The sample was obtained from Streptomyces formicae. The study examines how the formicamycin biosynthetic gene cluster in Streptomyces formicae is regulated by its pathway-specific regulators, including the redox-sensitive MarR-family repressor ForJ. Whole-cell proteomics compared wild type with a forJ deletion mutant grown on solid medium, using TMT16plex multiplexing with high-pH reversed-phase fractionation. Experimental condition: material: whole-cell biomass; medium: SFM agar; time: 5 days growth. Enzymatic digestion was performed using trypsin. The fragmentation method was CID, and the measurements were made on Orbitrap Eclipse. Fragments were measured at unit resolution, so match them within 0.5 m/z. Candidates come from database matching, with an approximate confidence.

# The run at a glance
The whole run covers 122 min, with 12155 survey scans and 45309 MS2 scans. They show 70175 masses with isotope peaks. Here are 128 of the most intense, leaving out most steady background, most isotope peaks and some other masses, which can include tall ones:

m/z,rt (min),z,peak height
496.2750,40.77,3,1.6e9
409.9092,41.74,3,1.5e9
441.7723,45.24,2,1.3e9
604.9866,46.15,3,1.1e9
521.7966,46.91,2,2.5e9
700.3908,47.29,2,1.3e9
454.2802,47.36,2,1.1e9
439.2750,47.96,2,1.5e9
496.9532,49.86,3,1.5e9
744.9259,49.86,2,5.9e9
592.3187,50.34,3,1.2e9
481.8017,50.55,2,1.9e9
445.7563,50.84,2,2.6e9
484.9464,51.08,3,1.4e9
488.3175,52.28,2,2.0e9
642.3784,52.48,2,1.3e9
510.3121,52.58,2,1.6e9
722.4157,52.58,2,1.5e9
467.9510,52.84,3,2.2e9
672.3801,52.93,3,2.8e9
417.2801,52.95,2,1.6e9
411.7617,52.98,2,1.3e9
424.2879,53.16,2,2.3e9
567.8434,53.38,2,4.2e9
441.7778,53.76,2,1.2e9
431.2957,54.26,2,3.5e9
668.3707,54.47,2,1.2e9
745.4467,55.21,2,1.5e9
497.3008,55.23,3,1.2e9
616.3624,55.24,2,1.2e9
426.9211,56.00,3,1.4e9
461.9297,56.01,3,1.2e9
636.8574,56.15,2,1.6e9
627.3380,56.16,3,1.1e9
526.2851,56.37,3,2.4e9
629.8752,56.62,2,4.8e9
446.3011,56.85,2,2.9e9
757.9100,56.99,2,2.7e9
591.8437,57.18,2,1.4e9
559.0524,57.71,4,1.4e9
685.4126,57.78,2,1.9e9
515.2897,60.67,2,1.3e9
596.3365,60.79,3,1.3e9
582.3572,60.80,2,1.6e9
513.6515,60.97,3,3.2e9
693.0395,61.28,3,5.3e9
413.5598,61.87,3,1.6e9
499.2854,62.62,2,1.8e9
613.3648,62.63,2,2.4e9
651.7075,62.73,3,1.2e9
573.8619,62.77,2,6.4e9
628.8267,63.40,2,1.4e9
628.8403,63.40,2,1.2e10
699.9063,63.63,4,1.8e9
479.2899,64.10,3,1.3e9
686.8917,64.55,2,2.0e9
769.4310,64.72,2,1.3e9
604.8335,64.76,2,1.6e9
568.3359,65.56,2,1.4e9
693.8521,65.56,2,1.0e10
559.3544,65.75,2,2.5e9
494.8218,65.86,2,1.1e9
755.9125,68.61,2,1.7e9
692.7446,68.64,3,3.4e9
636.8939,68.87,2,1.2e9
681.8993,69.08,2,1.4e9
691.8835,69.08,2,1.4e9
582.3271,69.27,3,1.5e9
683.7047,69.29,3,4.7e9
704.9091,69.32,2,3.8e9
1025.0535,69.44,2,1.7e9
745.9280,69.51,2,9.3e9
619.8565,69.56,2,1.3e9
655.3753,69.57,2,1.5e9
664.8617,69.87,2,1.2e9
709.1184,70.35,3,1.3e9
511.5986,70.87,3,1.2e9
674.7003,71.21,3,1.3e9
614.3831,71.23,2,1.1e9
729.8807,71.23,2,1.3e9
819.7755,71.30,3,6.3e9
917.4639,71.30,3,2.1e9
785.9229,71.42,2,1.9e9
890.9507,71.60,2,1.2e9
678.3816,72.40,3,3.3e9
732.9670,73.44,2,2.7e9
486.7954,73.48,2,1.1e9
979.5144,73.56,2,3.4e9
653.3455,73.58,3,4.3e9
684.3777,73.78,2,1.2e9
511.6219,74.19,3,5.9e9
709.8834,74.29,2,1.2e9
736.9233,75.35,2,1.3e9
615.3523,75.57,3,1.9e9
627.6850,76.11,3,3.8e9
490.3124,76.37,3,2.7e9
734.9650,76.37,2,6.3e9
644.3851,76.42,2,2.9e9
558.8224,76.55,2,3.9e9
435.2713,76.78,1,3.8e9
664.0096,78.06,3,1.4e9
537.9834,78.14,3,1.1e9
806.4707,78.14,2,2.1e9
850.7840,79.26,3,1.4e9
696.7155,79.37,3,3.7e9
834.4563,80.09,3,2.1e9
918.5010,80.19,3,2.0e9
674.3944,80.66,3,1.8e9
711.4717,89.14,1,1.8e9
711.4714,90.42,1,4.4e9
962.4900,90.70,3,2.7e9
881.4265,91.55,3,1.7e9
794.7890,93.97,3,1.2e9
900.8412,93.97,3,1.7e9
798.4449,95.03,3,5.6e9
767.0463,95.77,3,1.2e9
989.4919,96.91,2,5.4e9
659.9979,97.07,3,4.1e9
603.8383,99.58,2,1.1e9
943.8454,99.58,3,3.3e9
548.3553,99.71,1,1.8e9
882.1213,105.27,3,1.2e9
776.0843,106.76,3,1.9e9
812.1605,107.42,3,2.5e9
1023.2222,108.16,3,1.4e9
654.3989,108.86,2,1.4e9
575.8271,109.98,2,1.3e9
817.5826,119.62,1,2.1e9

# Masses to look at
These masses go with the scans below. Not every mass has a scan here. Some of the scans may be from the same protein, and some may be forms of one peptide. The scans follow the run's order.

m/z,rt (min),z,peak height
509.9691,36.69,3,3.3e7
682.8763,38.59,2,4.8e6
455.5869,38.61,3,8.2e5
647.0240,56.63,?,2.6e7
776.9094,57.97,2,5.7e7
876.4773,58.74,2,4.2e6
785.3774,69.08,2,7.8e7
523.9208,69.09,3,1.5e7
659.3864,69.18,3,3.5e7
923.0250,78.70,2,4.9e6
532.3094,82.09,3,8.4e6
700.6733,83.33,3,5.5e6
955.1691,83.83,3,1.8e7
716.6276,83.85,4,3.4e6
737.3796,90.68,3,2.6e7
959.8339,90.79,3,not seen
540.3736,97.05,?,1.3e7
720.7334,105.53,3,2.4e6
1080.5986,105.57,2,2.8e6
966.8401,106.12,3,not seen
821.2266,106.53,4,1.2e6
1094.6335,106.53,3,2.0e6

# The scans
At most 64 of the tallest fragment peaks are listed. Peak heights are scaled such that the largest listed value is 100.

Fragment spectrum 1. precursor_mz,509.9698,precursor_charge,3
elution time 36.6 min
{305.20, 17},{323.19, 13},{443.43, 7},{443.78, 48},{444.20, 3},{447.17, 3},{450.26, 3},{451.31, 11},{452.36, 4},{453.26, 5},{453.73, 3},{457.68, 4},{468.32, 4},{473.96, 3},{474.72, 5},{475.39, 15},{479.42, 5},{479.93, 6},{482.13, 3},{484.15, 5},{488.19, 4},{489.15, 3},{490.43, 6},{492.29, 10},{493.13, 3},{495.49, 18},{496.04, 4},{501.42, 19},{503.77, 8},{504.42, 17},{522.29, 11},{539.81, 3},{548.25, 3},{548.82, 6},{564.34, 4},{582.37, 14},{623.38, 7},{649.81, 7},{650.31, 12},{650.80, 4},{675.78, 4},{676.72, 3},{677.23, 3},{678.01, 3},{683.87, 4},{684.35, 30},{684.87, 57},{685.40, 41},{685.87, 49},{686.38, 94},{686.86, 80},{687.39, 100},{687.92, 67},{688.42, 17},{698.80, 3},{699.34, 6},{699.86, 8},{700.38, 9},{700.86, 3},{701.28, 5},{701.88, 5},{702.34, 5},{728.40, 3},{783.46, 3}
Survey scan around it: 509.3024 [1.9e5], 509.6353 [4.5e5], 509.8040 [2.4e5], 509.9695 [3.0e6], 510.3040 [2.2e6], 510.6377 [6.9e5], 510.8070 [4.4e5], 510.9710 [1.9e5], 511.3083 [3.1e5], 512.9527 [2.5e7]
Proposed sequence: (+304.21)-RGVQC(+57.02)TAK(+304.21)
Reliability: very weak
From: DUF3830 domain-containing protein (KY5_2971c, A0A291Q8F8), if the peptide is right
Fragment ions: 451.31 y1 | 452.36 y1 isotope | 501.42 b2-NH3 | 522.29 y2 | 623.38 y3 | 783.46 y4

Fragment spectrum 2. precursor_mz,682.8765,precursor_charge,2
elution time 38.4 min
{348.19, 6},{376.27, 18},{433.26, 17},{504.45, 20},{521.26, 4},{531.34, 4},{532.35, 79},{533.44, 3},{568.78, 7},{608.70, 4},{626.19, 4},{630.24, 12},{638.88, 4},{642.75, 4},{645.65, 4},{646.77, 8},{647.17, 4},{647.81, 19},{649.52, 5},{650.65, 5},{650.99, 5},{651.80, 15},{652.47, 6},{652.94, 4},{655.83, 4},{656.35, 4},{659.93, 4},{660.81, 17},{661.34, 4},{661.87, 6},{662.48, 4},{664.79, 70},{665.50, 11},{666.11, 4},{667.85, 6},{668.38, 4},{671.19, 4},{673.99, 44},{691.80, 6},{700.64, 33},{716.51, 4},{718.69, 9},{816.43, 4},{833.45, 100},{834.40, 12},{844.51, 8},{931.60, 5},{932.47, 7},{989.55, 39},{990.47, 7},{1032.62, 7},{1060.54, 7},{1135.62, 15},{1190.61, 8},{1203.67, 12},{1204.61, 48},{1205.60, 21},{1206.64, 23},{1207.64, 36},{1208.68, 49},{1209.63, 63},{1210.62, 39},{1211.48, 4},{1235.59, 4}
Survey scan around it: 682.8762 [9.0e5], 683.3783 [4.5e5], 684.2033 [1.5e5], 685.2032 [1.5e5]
Proposed sequence: (+304.21)-AGVPSGASTGTR
Reliability: very strong
From: Enolase (eno, A0A291QCA6)
Fragment ions: 348.19 a1 | 376.27 b1 | 433.26 b2 | 504.45 a3 | 521.26 y5 | 532.35 b3 | 533.44 b3 isotope | 673.99 precursor-H2O 2+ | 716.51 b5 | 833.45 y9 | 834.40 y9 isotope | 844.51 b7 | 931.60 b8 | 932.47 y10 | 989.55 y11 | 990.47 y11 isotope | 1032.62 b9 | 1190.61 b11

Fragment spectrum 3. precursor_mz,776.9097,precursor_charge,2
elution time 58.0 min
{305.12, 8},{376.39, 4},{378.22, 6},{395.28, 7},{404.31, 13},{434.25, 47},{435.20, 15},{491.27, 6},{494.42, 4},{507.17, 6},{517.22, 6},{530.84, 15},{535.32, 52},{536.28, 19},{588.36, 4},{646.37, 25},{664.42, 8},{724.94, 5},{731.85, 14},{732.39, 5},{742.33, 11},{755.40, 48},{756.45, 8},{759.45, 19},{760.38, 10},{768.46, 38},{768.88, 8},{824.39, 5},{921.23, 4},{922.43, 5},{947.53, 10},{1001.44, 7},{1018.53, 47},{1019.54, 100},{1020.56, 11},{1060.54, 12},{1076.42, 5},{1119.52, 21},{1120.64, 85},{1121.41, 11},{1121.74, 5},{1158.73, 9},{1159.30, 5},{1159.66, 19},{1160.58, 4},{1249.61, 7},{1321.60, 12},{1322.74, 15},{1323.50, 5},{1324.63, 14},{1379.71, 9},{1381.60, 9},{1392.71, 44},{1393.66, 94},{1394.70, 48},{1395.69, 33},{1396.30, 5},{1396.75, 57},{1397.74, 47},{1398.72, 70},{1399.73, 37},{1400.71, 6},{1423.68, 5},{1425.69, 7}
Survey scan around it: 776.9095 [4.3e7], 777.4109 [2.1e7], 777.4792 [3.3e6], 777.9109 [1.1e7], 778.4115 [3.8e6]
Proposed sequence: (+304.21)-ETPPC(+57.02)GIVYGR
Reliability: very strong
From: Secreted protein (KY5_4662c, A0A291QD17)
Fragment ions: 378.22 y3-NH3 | 395.28 y3 | 434.25 b1 | 435.20 b1 isotope | 494.42 y4 | 507.17 a2 | 517.22 b2-H2O | 535.32 b2 | 536.28 b2 isotope | 646.37 y6-H2O | 664.42 y6 | 824.39 y7 | 1001.44 y9-NH3 | 1018.53 y9 | 1119.52 y10 | 1158.73 b8 | 1321.60 b9

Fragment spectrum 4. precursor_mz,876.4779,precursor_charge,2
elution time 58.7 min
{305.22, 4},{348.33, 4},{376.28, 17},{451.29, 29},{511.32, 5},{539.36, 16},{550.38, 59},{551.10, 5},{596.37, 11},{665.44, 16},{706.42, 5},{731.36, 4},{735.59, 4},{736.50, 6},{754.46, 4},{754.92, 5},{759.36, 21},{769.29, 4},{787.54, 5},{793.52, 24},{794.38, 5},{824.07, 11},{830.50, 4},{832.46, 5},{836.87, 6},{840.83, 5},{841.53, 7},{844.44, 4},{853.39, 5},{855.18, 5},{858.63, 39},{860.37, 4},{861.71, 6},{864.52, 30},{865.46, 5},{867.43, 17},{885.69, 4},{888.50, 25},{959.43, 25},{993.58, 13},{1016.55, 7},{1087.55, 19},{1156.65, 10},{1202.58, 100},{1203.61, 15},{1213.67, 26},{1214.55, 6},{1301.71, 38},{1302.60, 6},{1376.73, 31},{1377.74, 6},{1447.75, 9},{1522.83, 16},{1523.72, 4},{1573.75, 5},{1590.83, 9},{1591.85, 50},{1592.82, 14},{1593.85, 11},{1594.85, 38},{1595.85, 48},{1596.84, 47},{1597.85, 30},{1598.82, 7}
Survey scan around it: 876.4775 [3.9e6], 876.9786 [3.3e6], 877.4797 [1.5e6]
Proposed sequence: (+304.21)-AYGYEAGADVK(+304.21)
Reliability: very strong
From: DUF3830 domain-containing protein (KY5_2971c, A0A291Q8F8)
Fragment ions: 348.33 a1 | 376.28 b1 | 451.29 y1 | 511.32 a2 | 539.36 b2 | 550.38 y2 | 596.37 b3 | 665.44 y3 | 731.36 a4 | 736.50 y4 | 759.36 b4 | 793.52 y5 | 794.38 y5 isotope | 864.52 y6 | 865.46 y6 isotope | 867.43 precursor-H2O 2+ | 888.50 b5 | 959.43 b6 | 993.58 y7 | 1016.55 b7 | 1087.55 b8 | 1156.65 y8 | 1202.58 b9 | 1203.61 b9 isotope | 1213.67 y9 | 1214.55 y9 isotope | 1301.71 b10 | 1302.60 b10 isotope | 1376.73 y10 | 1377.74 y10 isotope

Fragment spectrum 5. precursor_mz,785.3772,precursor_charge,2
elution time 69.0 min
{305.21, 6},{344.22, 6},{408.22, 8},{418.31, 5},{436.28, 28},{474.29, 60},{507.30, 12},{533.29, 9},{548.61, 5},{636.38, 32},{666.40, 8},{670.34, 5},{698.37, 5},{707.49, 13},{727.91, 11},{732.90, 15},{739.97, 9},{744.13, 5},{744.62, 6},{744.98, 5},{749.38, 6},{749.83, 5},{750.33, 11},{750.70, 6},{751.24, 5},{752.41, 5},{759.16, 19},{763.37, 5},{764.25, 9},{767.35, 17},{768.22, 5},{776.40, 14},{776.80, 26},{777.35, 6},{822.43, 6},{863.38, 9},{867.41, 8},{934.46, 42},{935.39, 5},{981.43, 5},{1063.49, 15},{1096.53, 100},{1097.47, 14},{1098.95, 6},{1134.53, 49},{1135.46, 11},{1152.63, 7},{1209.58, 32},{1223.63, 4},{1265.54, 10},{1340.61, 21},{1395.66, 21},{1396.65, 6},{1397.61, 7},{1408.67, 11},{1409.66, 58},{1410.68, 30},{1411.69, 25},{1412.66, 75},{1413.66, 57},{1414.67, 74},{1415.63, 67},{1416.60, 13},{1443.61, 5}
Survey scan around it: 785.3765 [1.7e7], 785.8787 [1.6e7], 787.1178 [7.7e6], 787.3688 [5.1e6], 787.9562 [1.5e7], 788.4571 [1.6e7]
Proposed sequence: (+304.21)-MAEAC(+57.02)NDLWR
Reliability: very strong
From: DUF3830 domain-containing protein (KY5_2971c, A0A291Q8F8)
Fragment ions: 344.22 y2-NH3 | 408.22 a1 | 436.28 b1 | 474.29 y3 | 507.30 b2 | 636.38 b3 | 707.49 b4 | 776.40 precursor-H2O 2+ | 863.38 y6 | 867.41 b5 | 934.46 y7 | 935.39 y7 isotope | 981.43 b6 | 1063.49 y8 | 1096.53 b7 | 1097.47 b7 isotope | 1134.53 y9 | 1135.46 y9 isotope | 1209.58 b8 | 1395.66 b9 | 1396.65 b9 isotope

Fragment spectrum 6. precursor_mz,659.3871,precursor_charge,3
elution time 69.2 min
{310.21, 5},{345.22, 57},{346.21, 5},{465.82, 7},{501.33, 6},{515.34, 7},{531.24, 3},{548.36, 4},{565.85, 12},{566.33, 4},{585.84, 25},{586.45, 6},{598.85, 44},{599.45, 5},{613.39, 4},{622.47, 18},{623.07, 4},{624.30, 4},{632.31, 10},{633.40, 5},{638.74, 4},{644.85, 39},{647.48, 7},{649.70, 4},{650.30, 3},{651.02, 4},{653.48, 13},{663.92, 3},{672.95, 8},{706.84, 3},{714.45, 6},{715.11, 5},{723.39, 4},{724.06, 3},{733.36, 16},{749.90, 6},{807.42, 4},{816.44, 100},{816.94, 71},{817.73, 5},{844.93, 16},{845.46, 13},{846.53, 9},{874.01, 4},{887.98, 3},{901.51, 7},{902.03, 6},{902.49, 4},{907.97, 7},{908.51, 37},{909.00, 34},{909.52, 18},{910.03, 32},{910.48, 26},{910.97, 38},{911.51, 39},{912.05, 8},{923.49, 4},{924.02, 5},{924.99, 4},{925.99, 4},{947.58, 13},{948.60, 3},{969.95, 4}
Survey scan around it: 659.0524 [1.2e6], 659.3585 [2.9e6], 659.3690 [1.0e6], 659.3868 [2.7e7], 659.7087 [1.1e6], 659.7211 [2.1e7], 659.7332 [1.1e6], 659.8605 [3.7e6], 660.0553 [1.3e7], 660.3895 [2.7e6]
Proposed sequence: (+304.21)-ARPTLSVTLTTADGLR
Reliability: very strong
From: Enolase (eno, A0A291QCA6)
Fragment ions: 345.22 y3 | 531.24 y5 | 565.85 b8 2+ | 622.47 b9 2+ | 632.31 y6 | 633.40 y6 isotope | 653.48 precursor-H2O 3+ | 672.95 b10 2+ | 733.36 y7 | 816.44 b13 2+ | 844.93 b14 2+ | 901.51 b15 2+ | 947.58 y9 | 948.60 y9 isotope

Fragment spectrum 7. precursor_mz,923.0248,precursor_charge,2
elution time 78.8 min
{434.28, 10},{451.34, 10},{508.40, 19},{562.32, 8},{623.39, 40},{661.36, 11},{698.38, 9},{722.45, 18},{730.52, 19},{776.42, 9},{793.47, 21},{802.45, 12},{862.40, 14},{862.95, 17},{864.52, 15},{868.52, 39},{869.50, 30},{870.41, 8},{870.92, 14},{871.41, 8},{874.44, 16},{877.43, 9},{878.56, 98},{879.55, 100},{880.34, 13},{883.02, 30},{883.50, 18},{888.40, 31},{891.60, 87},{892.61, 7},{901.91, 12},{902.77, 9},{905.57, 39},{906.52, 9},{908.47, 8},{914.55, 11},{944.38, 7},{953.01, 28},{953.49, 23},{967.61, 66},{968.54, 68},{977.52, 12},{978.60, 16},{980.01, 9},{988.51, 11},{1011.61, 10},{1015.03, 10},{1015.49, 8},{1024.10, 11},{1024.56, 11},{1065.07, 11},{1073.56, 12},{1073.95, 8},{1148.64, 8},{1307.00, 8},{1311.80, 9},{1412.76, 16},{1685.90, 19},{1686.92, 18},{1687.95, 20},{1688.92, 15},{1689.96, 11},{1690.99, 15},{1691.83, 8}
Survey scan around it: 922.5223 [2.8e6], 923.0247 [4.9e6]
Proposed sequence: (+304.21)-ETYGIVPC(+57.02)LGK(+304.21)
Reliability: very strong
From: Serine protease (KY5_5125, A0A291QFA6)
Fragment ions: 434.28 b1 | 451.34 y1 | 508.40 y2 | 698.38 b3 | 868.52 b5 | 878.56 y5 | 967.61 b6 | 977.52 y6

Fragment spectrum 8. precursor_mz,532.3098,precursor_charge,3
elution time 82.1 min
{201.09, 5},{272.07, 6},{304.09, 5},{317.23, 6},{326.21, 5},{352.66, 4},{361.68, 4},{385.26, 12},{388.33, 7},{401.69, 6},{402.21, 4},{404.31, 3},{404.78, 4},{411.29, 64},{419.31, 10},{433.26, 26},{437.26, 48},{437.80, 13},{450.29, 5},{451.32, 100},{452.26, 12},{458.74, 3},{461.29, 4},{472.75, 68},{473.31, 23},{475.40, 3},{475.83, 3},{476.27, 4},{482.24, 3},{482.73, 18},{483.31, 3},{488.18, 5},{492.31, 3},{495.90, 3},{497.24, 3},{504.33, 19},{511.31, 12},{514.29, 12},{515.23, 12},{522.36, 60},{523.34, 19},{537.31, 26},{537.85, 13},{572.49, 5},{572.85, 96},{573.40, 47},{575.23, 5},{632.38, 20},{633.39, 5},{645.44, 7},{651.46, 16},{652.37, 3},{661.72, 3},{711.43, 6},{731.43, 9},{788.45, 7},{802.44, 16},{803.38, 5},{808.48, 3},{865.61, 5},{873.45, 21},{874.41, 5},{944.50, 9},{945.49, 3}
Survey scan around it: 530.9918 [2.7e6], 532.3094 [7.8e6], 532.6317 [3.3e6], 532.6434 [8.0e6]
Proposed sequence: (+42.01)-ADRFIEVSLAK(+304.21)
Reliability: very strong
From: DUF3830 domain-containing protein (KY5_2971c, A0A291Q8F8)
Fragment ions: 201.09 a2 | 385.26 b3 | 411.29 y5 2+ | 433.26 y1-H2O | 437.26 b7 2+ | 451.32 y1 | 452.26 y1 isotope | 475.83 y6 2+ | 504.33 y2-H2O or a4 | 514.29 b4-H2O | 515.23 b4-NH3 | 522.36 y2 | 523.34 y2 isotope | 537.31 b9 2+ | 572.85 b10 2+ | 645.44 b5 | 873.45 b7 | 874.41 b7 isotope

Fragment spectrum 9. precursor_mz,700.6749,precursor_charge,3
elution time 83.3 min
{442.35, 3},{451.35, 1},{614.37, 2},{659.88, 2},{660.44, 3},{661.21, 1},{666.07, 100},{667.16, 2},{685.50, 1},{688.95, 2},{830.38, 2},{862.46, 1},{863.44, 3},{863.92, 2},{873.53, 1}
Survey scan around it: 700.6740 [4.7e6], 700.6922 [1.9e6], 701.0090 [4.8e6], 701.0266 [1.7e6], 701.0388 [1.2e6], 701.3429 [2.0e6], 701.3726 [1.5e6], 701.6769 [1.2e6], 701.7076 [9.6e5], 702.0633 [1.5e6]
Proposed sequence: no confident match

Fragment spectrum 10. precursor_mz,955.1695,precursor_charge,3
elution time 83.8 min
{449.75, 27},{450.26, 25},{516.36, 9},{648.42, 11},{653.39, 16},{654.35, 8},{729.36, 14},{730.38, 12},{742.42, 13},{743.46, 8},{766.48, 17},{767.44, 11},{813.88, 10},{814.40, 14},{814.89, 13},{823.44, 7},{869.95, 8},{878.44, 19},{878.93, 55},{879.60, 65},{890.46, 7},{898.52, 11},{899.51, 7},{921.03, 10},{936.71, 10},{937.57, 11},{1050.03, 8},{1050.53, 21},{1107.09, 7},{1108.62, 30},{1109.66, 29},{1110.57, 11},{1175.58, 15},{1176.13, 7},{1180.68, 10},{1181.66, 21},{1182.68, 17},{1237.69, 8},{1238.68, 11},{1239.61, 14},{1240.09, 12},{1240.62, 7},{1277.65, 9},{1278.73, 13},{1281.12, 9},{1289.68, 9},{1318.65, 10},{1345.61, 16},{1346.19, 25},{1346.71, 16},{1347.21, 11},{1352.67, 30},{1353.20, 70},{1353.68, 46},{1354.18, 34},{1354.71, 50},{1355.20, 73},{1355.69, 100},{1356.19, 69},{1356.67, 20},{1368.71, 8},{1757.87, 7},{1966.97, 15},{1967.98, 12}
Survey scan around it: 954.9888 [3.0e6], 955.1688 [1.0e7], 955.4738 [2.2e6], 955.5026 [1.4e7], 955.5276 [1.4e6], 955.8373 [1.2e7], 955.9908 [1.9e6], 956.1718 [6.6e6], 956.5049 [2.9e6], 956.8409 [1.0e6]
Proposed sequence: (+304.21)-GGYAIGLGDEGGFAPAIDRPEEVLR
Reliability: very strong
From: Enolase (eno, A0A291QCA6)
Fragment ions: 449.75 y7 2+ | 516.36 y4 | 653.39 b4 | 654.35 b4 isotope | 742.42 y6 | 766.48 b5 | 767.44 b5 isotope | 814.40 y15 2+ | 823.44 b6 | 878.93 y16 2+ | 898.52 y7 | 899.51 y7 isotope | 936.71 b7 | 1050.03 y20 2+ | 1108.62 b9 | 1180.68 y10-NH3 | 1237.69 b10 | 1239.61 b22 2+ | 1277.65 y11-NH3 or b11-NH3 | 1345.61 b24 2+

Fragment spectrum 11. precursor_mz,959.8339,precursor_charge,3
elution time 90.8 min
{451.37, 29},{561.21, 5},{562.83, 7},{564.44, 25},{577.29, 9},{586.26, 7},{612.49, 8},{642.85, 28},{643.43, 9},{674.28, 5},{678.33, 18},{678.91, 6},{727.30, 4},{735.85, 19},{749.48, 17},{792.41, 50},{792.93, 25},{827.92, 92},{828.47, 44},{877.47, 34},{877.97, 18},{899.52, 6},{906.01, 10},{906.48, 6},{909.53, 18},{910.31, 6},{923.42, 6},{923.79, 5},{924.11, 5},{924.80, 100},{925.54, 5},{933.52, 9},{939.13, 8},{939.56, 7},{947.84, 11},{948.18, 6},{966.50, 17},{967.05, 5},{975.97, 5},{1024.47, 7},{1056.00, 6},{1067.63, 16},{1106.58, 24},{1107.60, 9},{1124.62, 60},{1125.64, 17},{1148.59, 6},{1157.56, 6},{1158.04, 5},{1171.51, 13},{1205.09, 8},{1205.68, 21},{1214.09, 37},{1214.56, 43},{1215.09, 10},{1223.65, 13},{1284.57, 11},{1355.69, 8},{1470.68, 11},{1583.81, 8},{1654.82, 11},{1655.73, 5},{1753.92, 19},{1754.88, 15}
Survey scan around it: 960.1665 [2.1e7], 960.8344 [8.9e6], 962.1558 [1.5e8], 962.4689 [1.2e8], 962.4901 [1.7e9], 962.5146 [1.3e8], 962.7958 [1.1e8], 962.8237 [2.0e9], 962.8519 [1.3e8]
Proposed sequence: (+304.21)-SGETEDTFIADLAVGTGC(+57.02)GQLK(+304.21)
Reliability: very strong
From: Enolase (eno, A0A291QCA6)
Fragment ions: 451.37 y1 | 562.83 y8 2+ | 564.44 y2 | 586.26 b8 2+ | 612.49 y9 2+ | 642.85 b9 2+ | 678.33 b10 2+ | 735.85 b11 2+ | 749.48 y4 | 792.41 b12 2+ | 827.92 b13 2+ | 877.47 b14 2+ | 906.01 b15 2+ | 909.53 y5 | 923.42 b6 | 966.50 y6 | 975.97 b17-H2O 2+ | 1024.47 b7 | 1056.00 b18-H2O 2+ | 1067.63 y7 | 1106.58 y8-H2O | 1124.62 y8 | 1125.64 y8 isotope | 1148.59 b20-H2O 2+ | 1157.56 b20 2+ | 1171.51 b8 | 1205.09 b21-H2O 2+ | 1205.68 y9-H2O | 1214.56 b21 2+ | 1223.65 y9 | 1284.57 b9 | 1355.69 b10 | 1470.68 b11 | 1583.81 b12 | 1654.82 b13 | 1655.73 b13 isotope | 1753.92 b14 | 1754.88 b14 isotope

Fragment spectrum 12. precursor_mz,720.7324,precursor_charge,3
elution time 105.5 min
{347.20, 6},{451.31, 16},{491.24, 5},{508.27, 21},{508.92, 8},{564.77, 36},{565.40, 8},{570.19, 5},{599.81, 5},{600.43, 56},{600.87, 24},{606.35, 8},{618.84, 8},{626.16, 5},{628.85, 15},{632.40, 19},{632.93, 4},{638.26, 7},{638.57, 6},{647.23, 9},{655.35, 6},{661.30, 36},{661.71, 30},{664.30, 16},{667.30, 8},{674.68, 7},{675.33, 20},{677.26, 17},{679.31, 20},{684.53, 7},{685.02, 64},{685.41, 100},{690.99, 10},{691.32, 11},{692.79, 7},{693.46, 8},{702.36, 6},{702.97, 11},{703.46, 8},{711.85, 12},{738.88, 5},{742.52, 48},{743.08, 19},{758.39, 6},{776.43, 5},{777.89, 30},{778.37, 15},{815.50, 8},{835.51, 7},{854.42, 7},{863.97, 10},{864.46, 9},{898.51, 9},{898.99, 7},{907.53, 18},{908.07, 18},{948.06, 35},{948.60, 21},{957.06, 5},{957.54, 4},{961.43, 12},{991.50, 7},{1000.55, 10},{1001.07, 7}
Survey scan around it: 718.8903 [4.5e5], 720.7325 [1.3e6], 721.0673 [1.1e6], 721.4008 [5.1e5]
Proposed sequence: (+304.21)-VQLLQELAGQVADGSVSAA
Reliability: strong
From: Putative DNA-binding protein (KY5_4075c, A0A291QCA2)
Fragment ions: 347.20 y4 | 491.24 y6 | 600.43 b8 2+ | 606.35 y7 | 628.85 b9 2+ | 677.26 y8 | 742.52 b11 2+ | 776.43 y9 | 777.89 b12 2+ | 835.51 b13 2+ | 863.97 b14 2+ | 898.51 b15-H2O 2+ | 907.53 b15 2+ | 948.06 b16-H2O 2+ | 957.06 b16 2+ | 961.43 y11 | 1000.55 b17 2+

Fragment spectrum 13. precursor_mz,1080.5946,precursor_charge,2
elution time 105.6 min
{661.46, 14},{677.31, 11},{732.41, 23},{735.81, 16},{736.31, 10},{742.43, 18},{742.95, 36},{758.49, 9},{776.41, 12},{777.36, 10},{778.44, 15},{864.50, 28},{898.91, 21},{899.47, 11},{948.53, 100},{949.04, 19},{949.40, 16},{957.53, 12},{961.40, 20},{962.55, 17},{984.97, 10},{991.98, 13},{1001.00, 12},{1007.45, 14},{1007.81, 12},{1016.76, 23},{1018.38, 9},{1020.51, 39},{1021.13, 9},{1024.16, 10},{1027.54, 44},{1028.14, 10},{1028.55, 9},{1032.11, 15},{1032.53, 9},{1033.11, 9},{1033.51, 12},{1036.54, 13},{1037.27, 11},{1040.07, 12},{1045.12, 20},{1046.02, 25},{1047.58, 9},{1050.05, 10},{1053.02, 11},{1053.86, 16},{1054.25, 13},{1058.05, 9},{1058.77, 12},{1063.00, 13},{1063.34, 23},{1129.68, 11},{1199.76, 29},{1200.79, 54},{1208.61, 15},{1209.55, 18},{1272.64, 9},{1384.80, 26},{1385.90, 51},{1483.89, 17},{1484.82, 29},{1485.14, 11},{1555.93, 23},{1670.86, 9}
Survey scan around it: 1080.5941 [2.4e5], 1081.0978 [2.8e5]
Same neutral mass as scan 12, in a different charge state and at about the same time. Shared peaks include that scan's y8, y9 and y11.
Proposed sequence: (+304.21)-VQLLQELAGQVADGSVSAA
Reliability: moderate
From: Putative DNA-binding protein (KY5_4075c, A0A291QCA2), if the peptide is right
Fragment ions: 677.31 y8 | 758.49 b4 | 776.41 y9 | 961.40 y11 | 1032.53 y12 | 1199.76 b8 | 1384.80 b10 | 1483.89 b11

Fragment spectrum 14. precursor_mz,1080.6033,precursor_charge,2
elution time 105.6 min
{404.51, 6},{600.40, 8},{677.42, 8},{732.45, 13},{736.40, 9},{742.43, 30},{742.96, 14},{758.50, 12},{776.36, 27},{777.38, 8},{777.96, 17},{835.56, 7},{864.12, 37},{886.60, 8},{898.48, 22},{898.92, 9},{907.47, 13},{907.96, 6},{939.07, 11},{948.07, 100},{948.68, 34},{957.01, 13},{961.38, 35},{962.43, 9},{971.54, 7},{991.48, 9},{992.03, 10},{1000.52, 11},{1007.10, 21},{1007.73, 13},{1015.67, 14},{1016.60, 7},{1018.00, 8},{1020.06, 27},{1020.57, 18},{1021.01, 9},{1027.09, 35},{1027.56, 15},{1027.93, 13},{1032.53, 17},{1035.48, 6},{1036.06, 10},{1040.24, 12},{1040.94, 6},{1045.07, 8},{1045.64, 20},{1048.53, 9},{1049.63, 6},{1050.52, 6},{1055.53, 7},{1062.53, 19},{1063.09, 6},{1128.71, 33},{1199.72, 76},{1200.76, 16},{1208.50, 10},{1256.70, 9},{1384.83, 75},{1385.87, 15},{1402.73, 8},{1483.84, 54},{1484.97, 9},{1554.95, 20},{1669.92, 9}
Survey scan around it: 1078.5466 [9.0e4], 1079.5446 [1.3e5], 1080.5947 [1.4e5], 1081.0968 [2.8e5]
The same neutral mass as scan 12, in a different charge state and at about the same time. The peaks in common include scan 12's y8, y9 and y11.
Proposed sequence: (+304.21)-VQLLQELAGQVADGSVSAA
Reliability: strong
From: Putative DNA-binding protein (KY5_4075c, A0A291QCA2)
Fragment ions: 677.42 y8 | 758.50 b4 | 776.36 y9 | 777.38 y9 isotope | 886.60 b5 | 961.38 y11 | 962.43 y11 isotope | 1015.67 b6 | 1016.60 b6 isotope | 1032.53 y12 | 1128.71 b7 | 1199.72 b8 | 1200.76 b8 isotope | 1256.70 b9 | 1384.83 b10 | 1385.87 b10 isotope | 1402.73 y15 | 1483.84 b11 | 1484.97 b11 isotope | 1554.95 b12 | 1669.92 b13

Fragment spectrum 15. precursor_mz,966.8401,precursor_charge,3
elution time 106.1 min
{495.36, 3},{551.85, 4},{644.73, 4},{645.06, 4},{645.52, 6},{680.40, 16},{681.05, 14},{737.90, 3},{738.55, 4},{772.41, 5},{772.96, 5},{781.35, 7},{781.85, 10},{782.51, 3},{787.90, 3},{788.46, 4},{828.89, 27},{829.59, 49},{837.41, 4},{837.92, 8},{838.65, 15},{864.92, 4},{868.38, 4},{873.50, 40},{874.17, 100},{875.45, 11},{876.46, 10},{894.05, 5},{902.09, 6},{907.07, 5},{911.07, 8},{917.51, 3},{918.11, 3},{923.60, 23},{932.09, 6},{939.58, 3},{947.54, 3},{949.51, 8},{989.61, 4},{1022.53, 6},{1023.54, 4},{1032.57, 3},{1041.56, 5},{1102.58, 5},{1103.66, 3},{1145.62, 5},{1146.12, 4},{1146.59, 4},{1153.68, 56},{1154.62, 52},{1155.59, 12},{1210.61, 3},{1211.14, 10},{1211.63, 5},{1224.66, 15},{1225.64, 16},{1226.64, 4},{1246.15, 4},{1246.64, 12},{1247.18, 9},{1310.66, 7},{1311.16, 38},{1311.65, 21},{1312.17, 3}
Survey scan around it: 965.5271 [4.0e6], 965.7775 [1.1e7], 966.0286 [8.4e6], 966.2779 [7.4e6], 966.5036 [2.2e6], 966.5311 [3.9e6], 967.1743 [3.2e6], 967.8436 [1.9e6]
Proposed sequence: (+304.21)-SVAAAGDIIDAADSLAPTHPELAEFL
Reliability: strong
From: Putative DNA-binding protein (KY5_4075c, A0A291QCA2)
Fragment ions: 680.40 b12 2+ | 781.85 b14 2+ | 828.89 b15-H2O 2+ | 873.50 b16 2+ | 989.61 b8 | 1102.58 b9 | 1103.66 b9 isotope | 1153.68 y10 | 1224.66 y11 | 1246.64 b23 2+ | 1311.16 b24 2+

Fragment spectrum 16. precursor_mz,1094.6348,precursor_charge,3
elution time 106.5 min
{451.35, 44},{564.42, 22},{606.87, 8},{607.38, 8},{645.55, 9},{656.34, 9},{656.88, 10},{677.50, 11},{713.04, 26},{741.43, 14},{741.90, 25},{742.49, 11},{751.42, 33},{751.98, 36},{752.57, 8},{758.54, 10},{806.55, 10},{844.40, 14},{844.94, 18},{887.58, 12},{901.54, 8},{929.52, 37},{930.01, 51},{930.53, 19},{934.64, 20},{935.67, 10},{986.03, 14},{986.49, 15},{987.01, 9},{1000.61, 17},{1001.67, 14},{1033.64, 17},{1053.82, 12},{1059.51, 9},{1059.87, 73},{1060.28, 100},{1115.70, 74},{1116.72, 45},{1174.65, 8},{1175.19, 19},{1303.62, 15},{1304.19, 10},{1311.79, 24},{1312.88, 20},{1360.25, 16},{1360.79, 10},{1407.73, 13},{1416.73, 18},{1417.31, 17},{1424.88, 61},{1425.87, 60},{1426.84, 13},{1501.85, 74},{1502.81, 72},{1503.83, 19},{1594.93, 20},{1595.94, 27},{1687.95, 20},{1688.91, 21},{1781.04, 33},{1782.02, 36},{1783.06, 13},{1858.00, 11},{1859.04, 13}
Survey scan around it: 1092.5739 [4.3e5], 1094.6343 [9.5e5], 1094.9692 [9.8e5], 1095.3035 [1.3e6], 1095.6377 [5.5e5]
Proposed sequence: (+304.21)-LVQIELDPVIGLGEPDQQVQELLK(+304.21)
Reliability: very strong
From: HipA-like kinase domain-containing protein (KY5_1082c, A0A291Q2W2)
Fragment ions: 451.35 y1 | 564.42 y2 | 606.87 b8 2+ | 645.55 y8 2+ or b3 | 677.50 y3 | 713.04 b10 2+ | 741.43 b4-NH3 or b11 2+ | 751.42 y10 2+ | 758.54 b4 | 806.55 y4 | 844.94 y12 2+ | 887.58 b5 | 930.01 y14 2+ | 934.64 y5 | 935.67 y5 isotope | 986.49 y15 2+ | 1000.61 b6 | 1001.67 b6 isotope | 1033.64 y6 | 1115.70 b7 | 1116.72 b7 isotope | 1174.65 b19 2+ | 1303.62 b21 2+ | 1311.79 b9 | 1312.88 b9 isotope | 1416.73 b23 2+ | 1424.88 b10 | 1425.87 b10 isotope | 1501.85 y10 | 1502.81 y10 isotope | 1594.93 b12 | 1687.95 y12 | 1688.91 y12 isotope | 1781.04 b14 | 1782.02 b14 isotope | 1858.00 y14 | 1859.04 y14 isotope

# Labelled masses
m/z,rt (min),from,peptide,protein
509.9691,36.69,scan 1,(+304.21)-RGVQC(+57.02)TAK(+304.21) (only a guess),"DUF3830 domain-containing protein (A0A291Q8F8), if the peptide is right"
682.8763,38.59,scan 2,(+304.21)-AGVPSGASTGTR,eno
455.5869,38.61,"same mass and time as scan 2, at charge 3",(+304.21)-AGVPSGASTGTR,eno
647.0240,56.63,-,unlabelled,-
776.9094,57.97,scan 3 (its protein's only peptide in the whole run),(+304.21)-ETPPC(+57.02)GIVYGR,Secreted protein (A0A291QD17) (rests on one peptide)
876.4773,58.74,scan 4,(+304.21)-AYGYEAGADVK(+304.21),DUF3830 domain-containing protein (A0A291Q8F8)
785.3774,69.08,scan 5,(+304.21)-MAEAC(+57.02)NDLWR,DUF3830 domain-containing protein (A0A291Q8F8)
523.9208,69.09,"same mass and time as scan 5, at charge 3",(+304.21)-MAEAC(+57.02)NDLWR,DUF3830 domain-containing protein (A0A291Q8F8)
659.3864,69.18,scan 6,(+304.21)-ARPTLSVTLTTADGLR,eno
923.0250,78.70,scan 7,(+304.21)-ETYGIVPC(+57.02)LGK(+304.21),Serine protease (A0A291QFA6)
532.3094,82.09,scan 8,(+42.01)-ADRFIEVSLAK(+304.21),DUF3830 domain-containing protein (A0A291Q8F8)
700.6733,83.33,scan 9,unlabelled,-
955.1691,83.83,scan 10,(+304.21)-GGYAIGLGDEGGFAPAIDRPEEVLR,eno
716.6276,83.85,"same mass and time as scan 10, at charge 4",(+304.21)-GGYAIGLGDEGGFAPAIDRPEEVLR,eno
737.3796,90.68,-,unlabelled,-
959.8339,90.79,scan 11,(+304.21)-SGETEDTFIADLAVGTGC(+57.02)GQLK(+304.21),eno
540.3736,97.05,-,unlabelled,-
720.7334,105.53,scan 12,(+304.21)-VQLLQELAGQVADGSVSAA,Putative DNA-binding protein (A0A291QCA2)
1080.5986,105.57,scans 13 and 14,(+304.21)-VQLLQELAGQVADGSVSAA,Putative DNA-binding protein (A0A291QCA2)
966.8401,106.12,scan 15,(+304.21)-SVAAAGDIIDAADSLAPTHPELAEFL,Putative DNA-binding protein (A0A291QCA2)
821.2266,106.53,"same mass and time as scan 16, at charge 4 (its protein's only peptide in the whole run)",(+304.21)-LVQIELDPVIGLGEPDQQVQELLK(+304.21),HipA-like kinase domain-containing protein (A0A291Q2W2) (rests on one peptide)
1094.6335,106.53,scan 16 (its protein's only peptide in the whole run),(+304.21)-LVQIELDPVIGLGEPDQQVQELLK(+304.21),HipA-like kinase domain-containing protein (A0A291Q2W2) (rests on one peptide)

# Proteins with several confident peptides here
- Scans 2, 6, 10 and 11: 4 peptides of Enolase (eno, A0A291QCA6). These scans cover residues 17-32, 35-46, 198-222 and 369-390 of its 422 residues.
- Scans 4, 5 and 8: 3 peptides of DUF3830 domain-containing protein (KY5_2971c, A0A291Q8F8). These scans cover residues 2-12, 93-103 and 144-153 of its 166 residues. Scan 1 may belong here too.
- Scans 12, 14 and 15: 2 peptides of Putative DNA-binding protein (KY5_4075c, A0A291QCA2). These scans cover residues 73-91 and 137-162 of its 182 residues. Scan 13 may belong here too.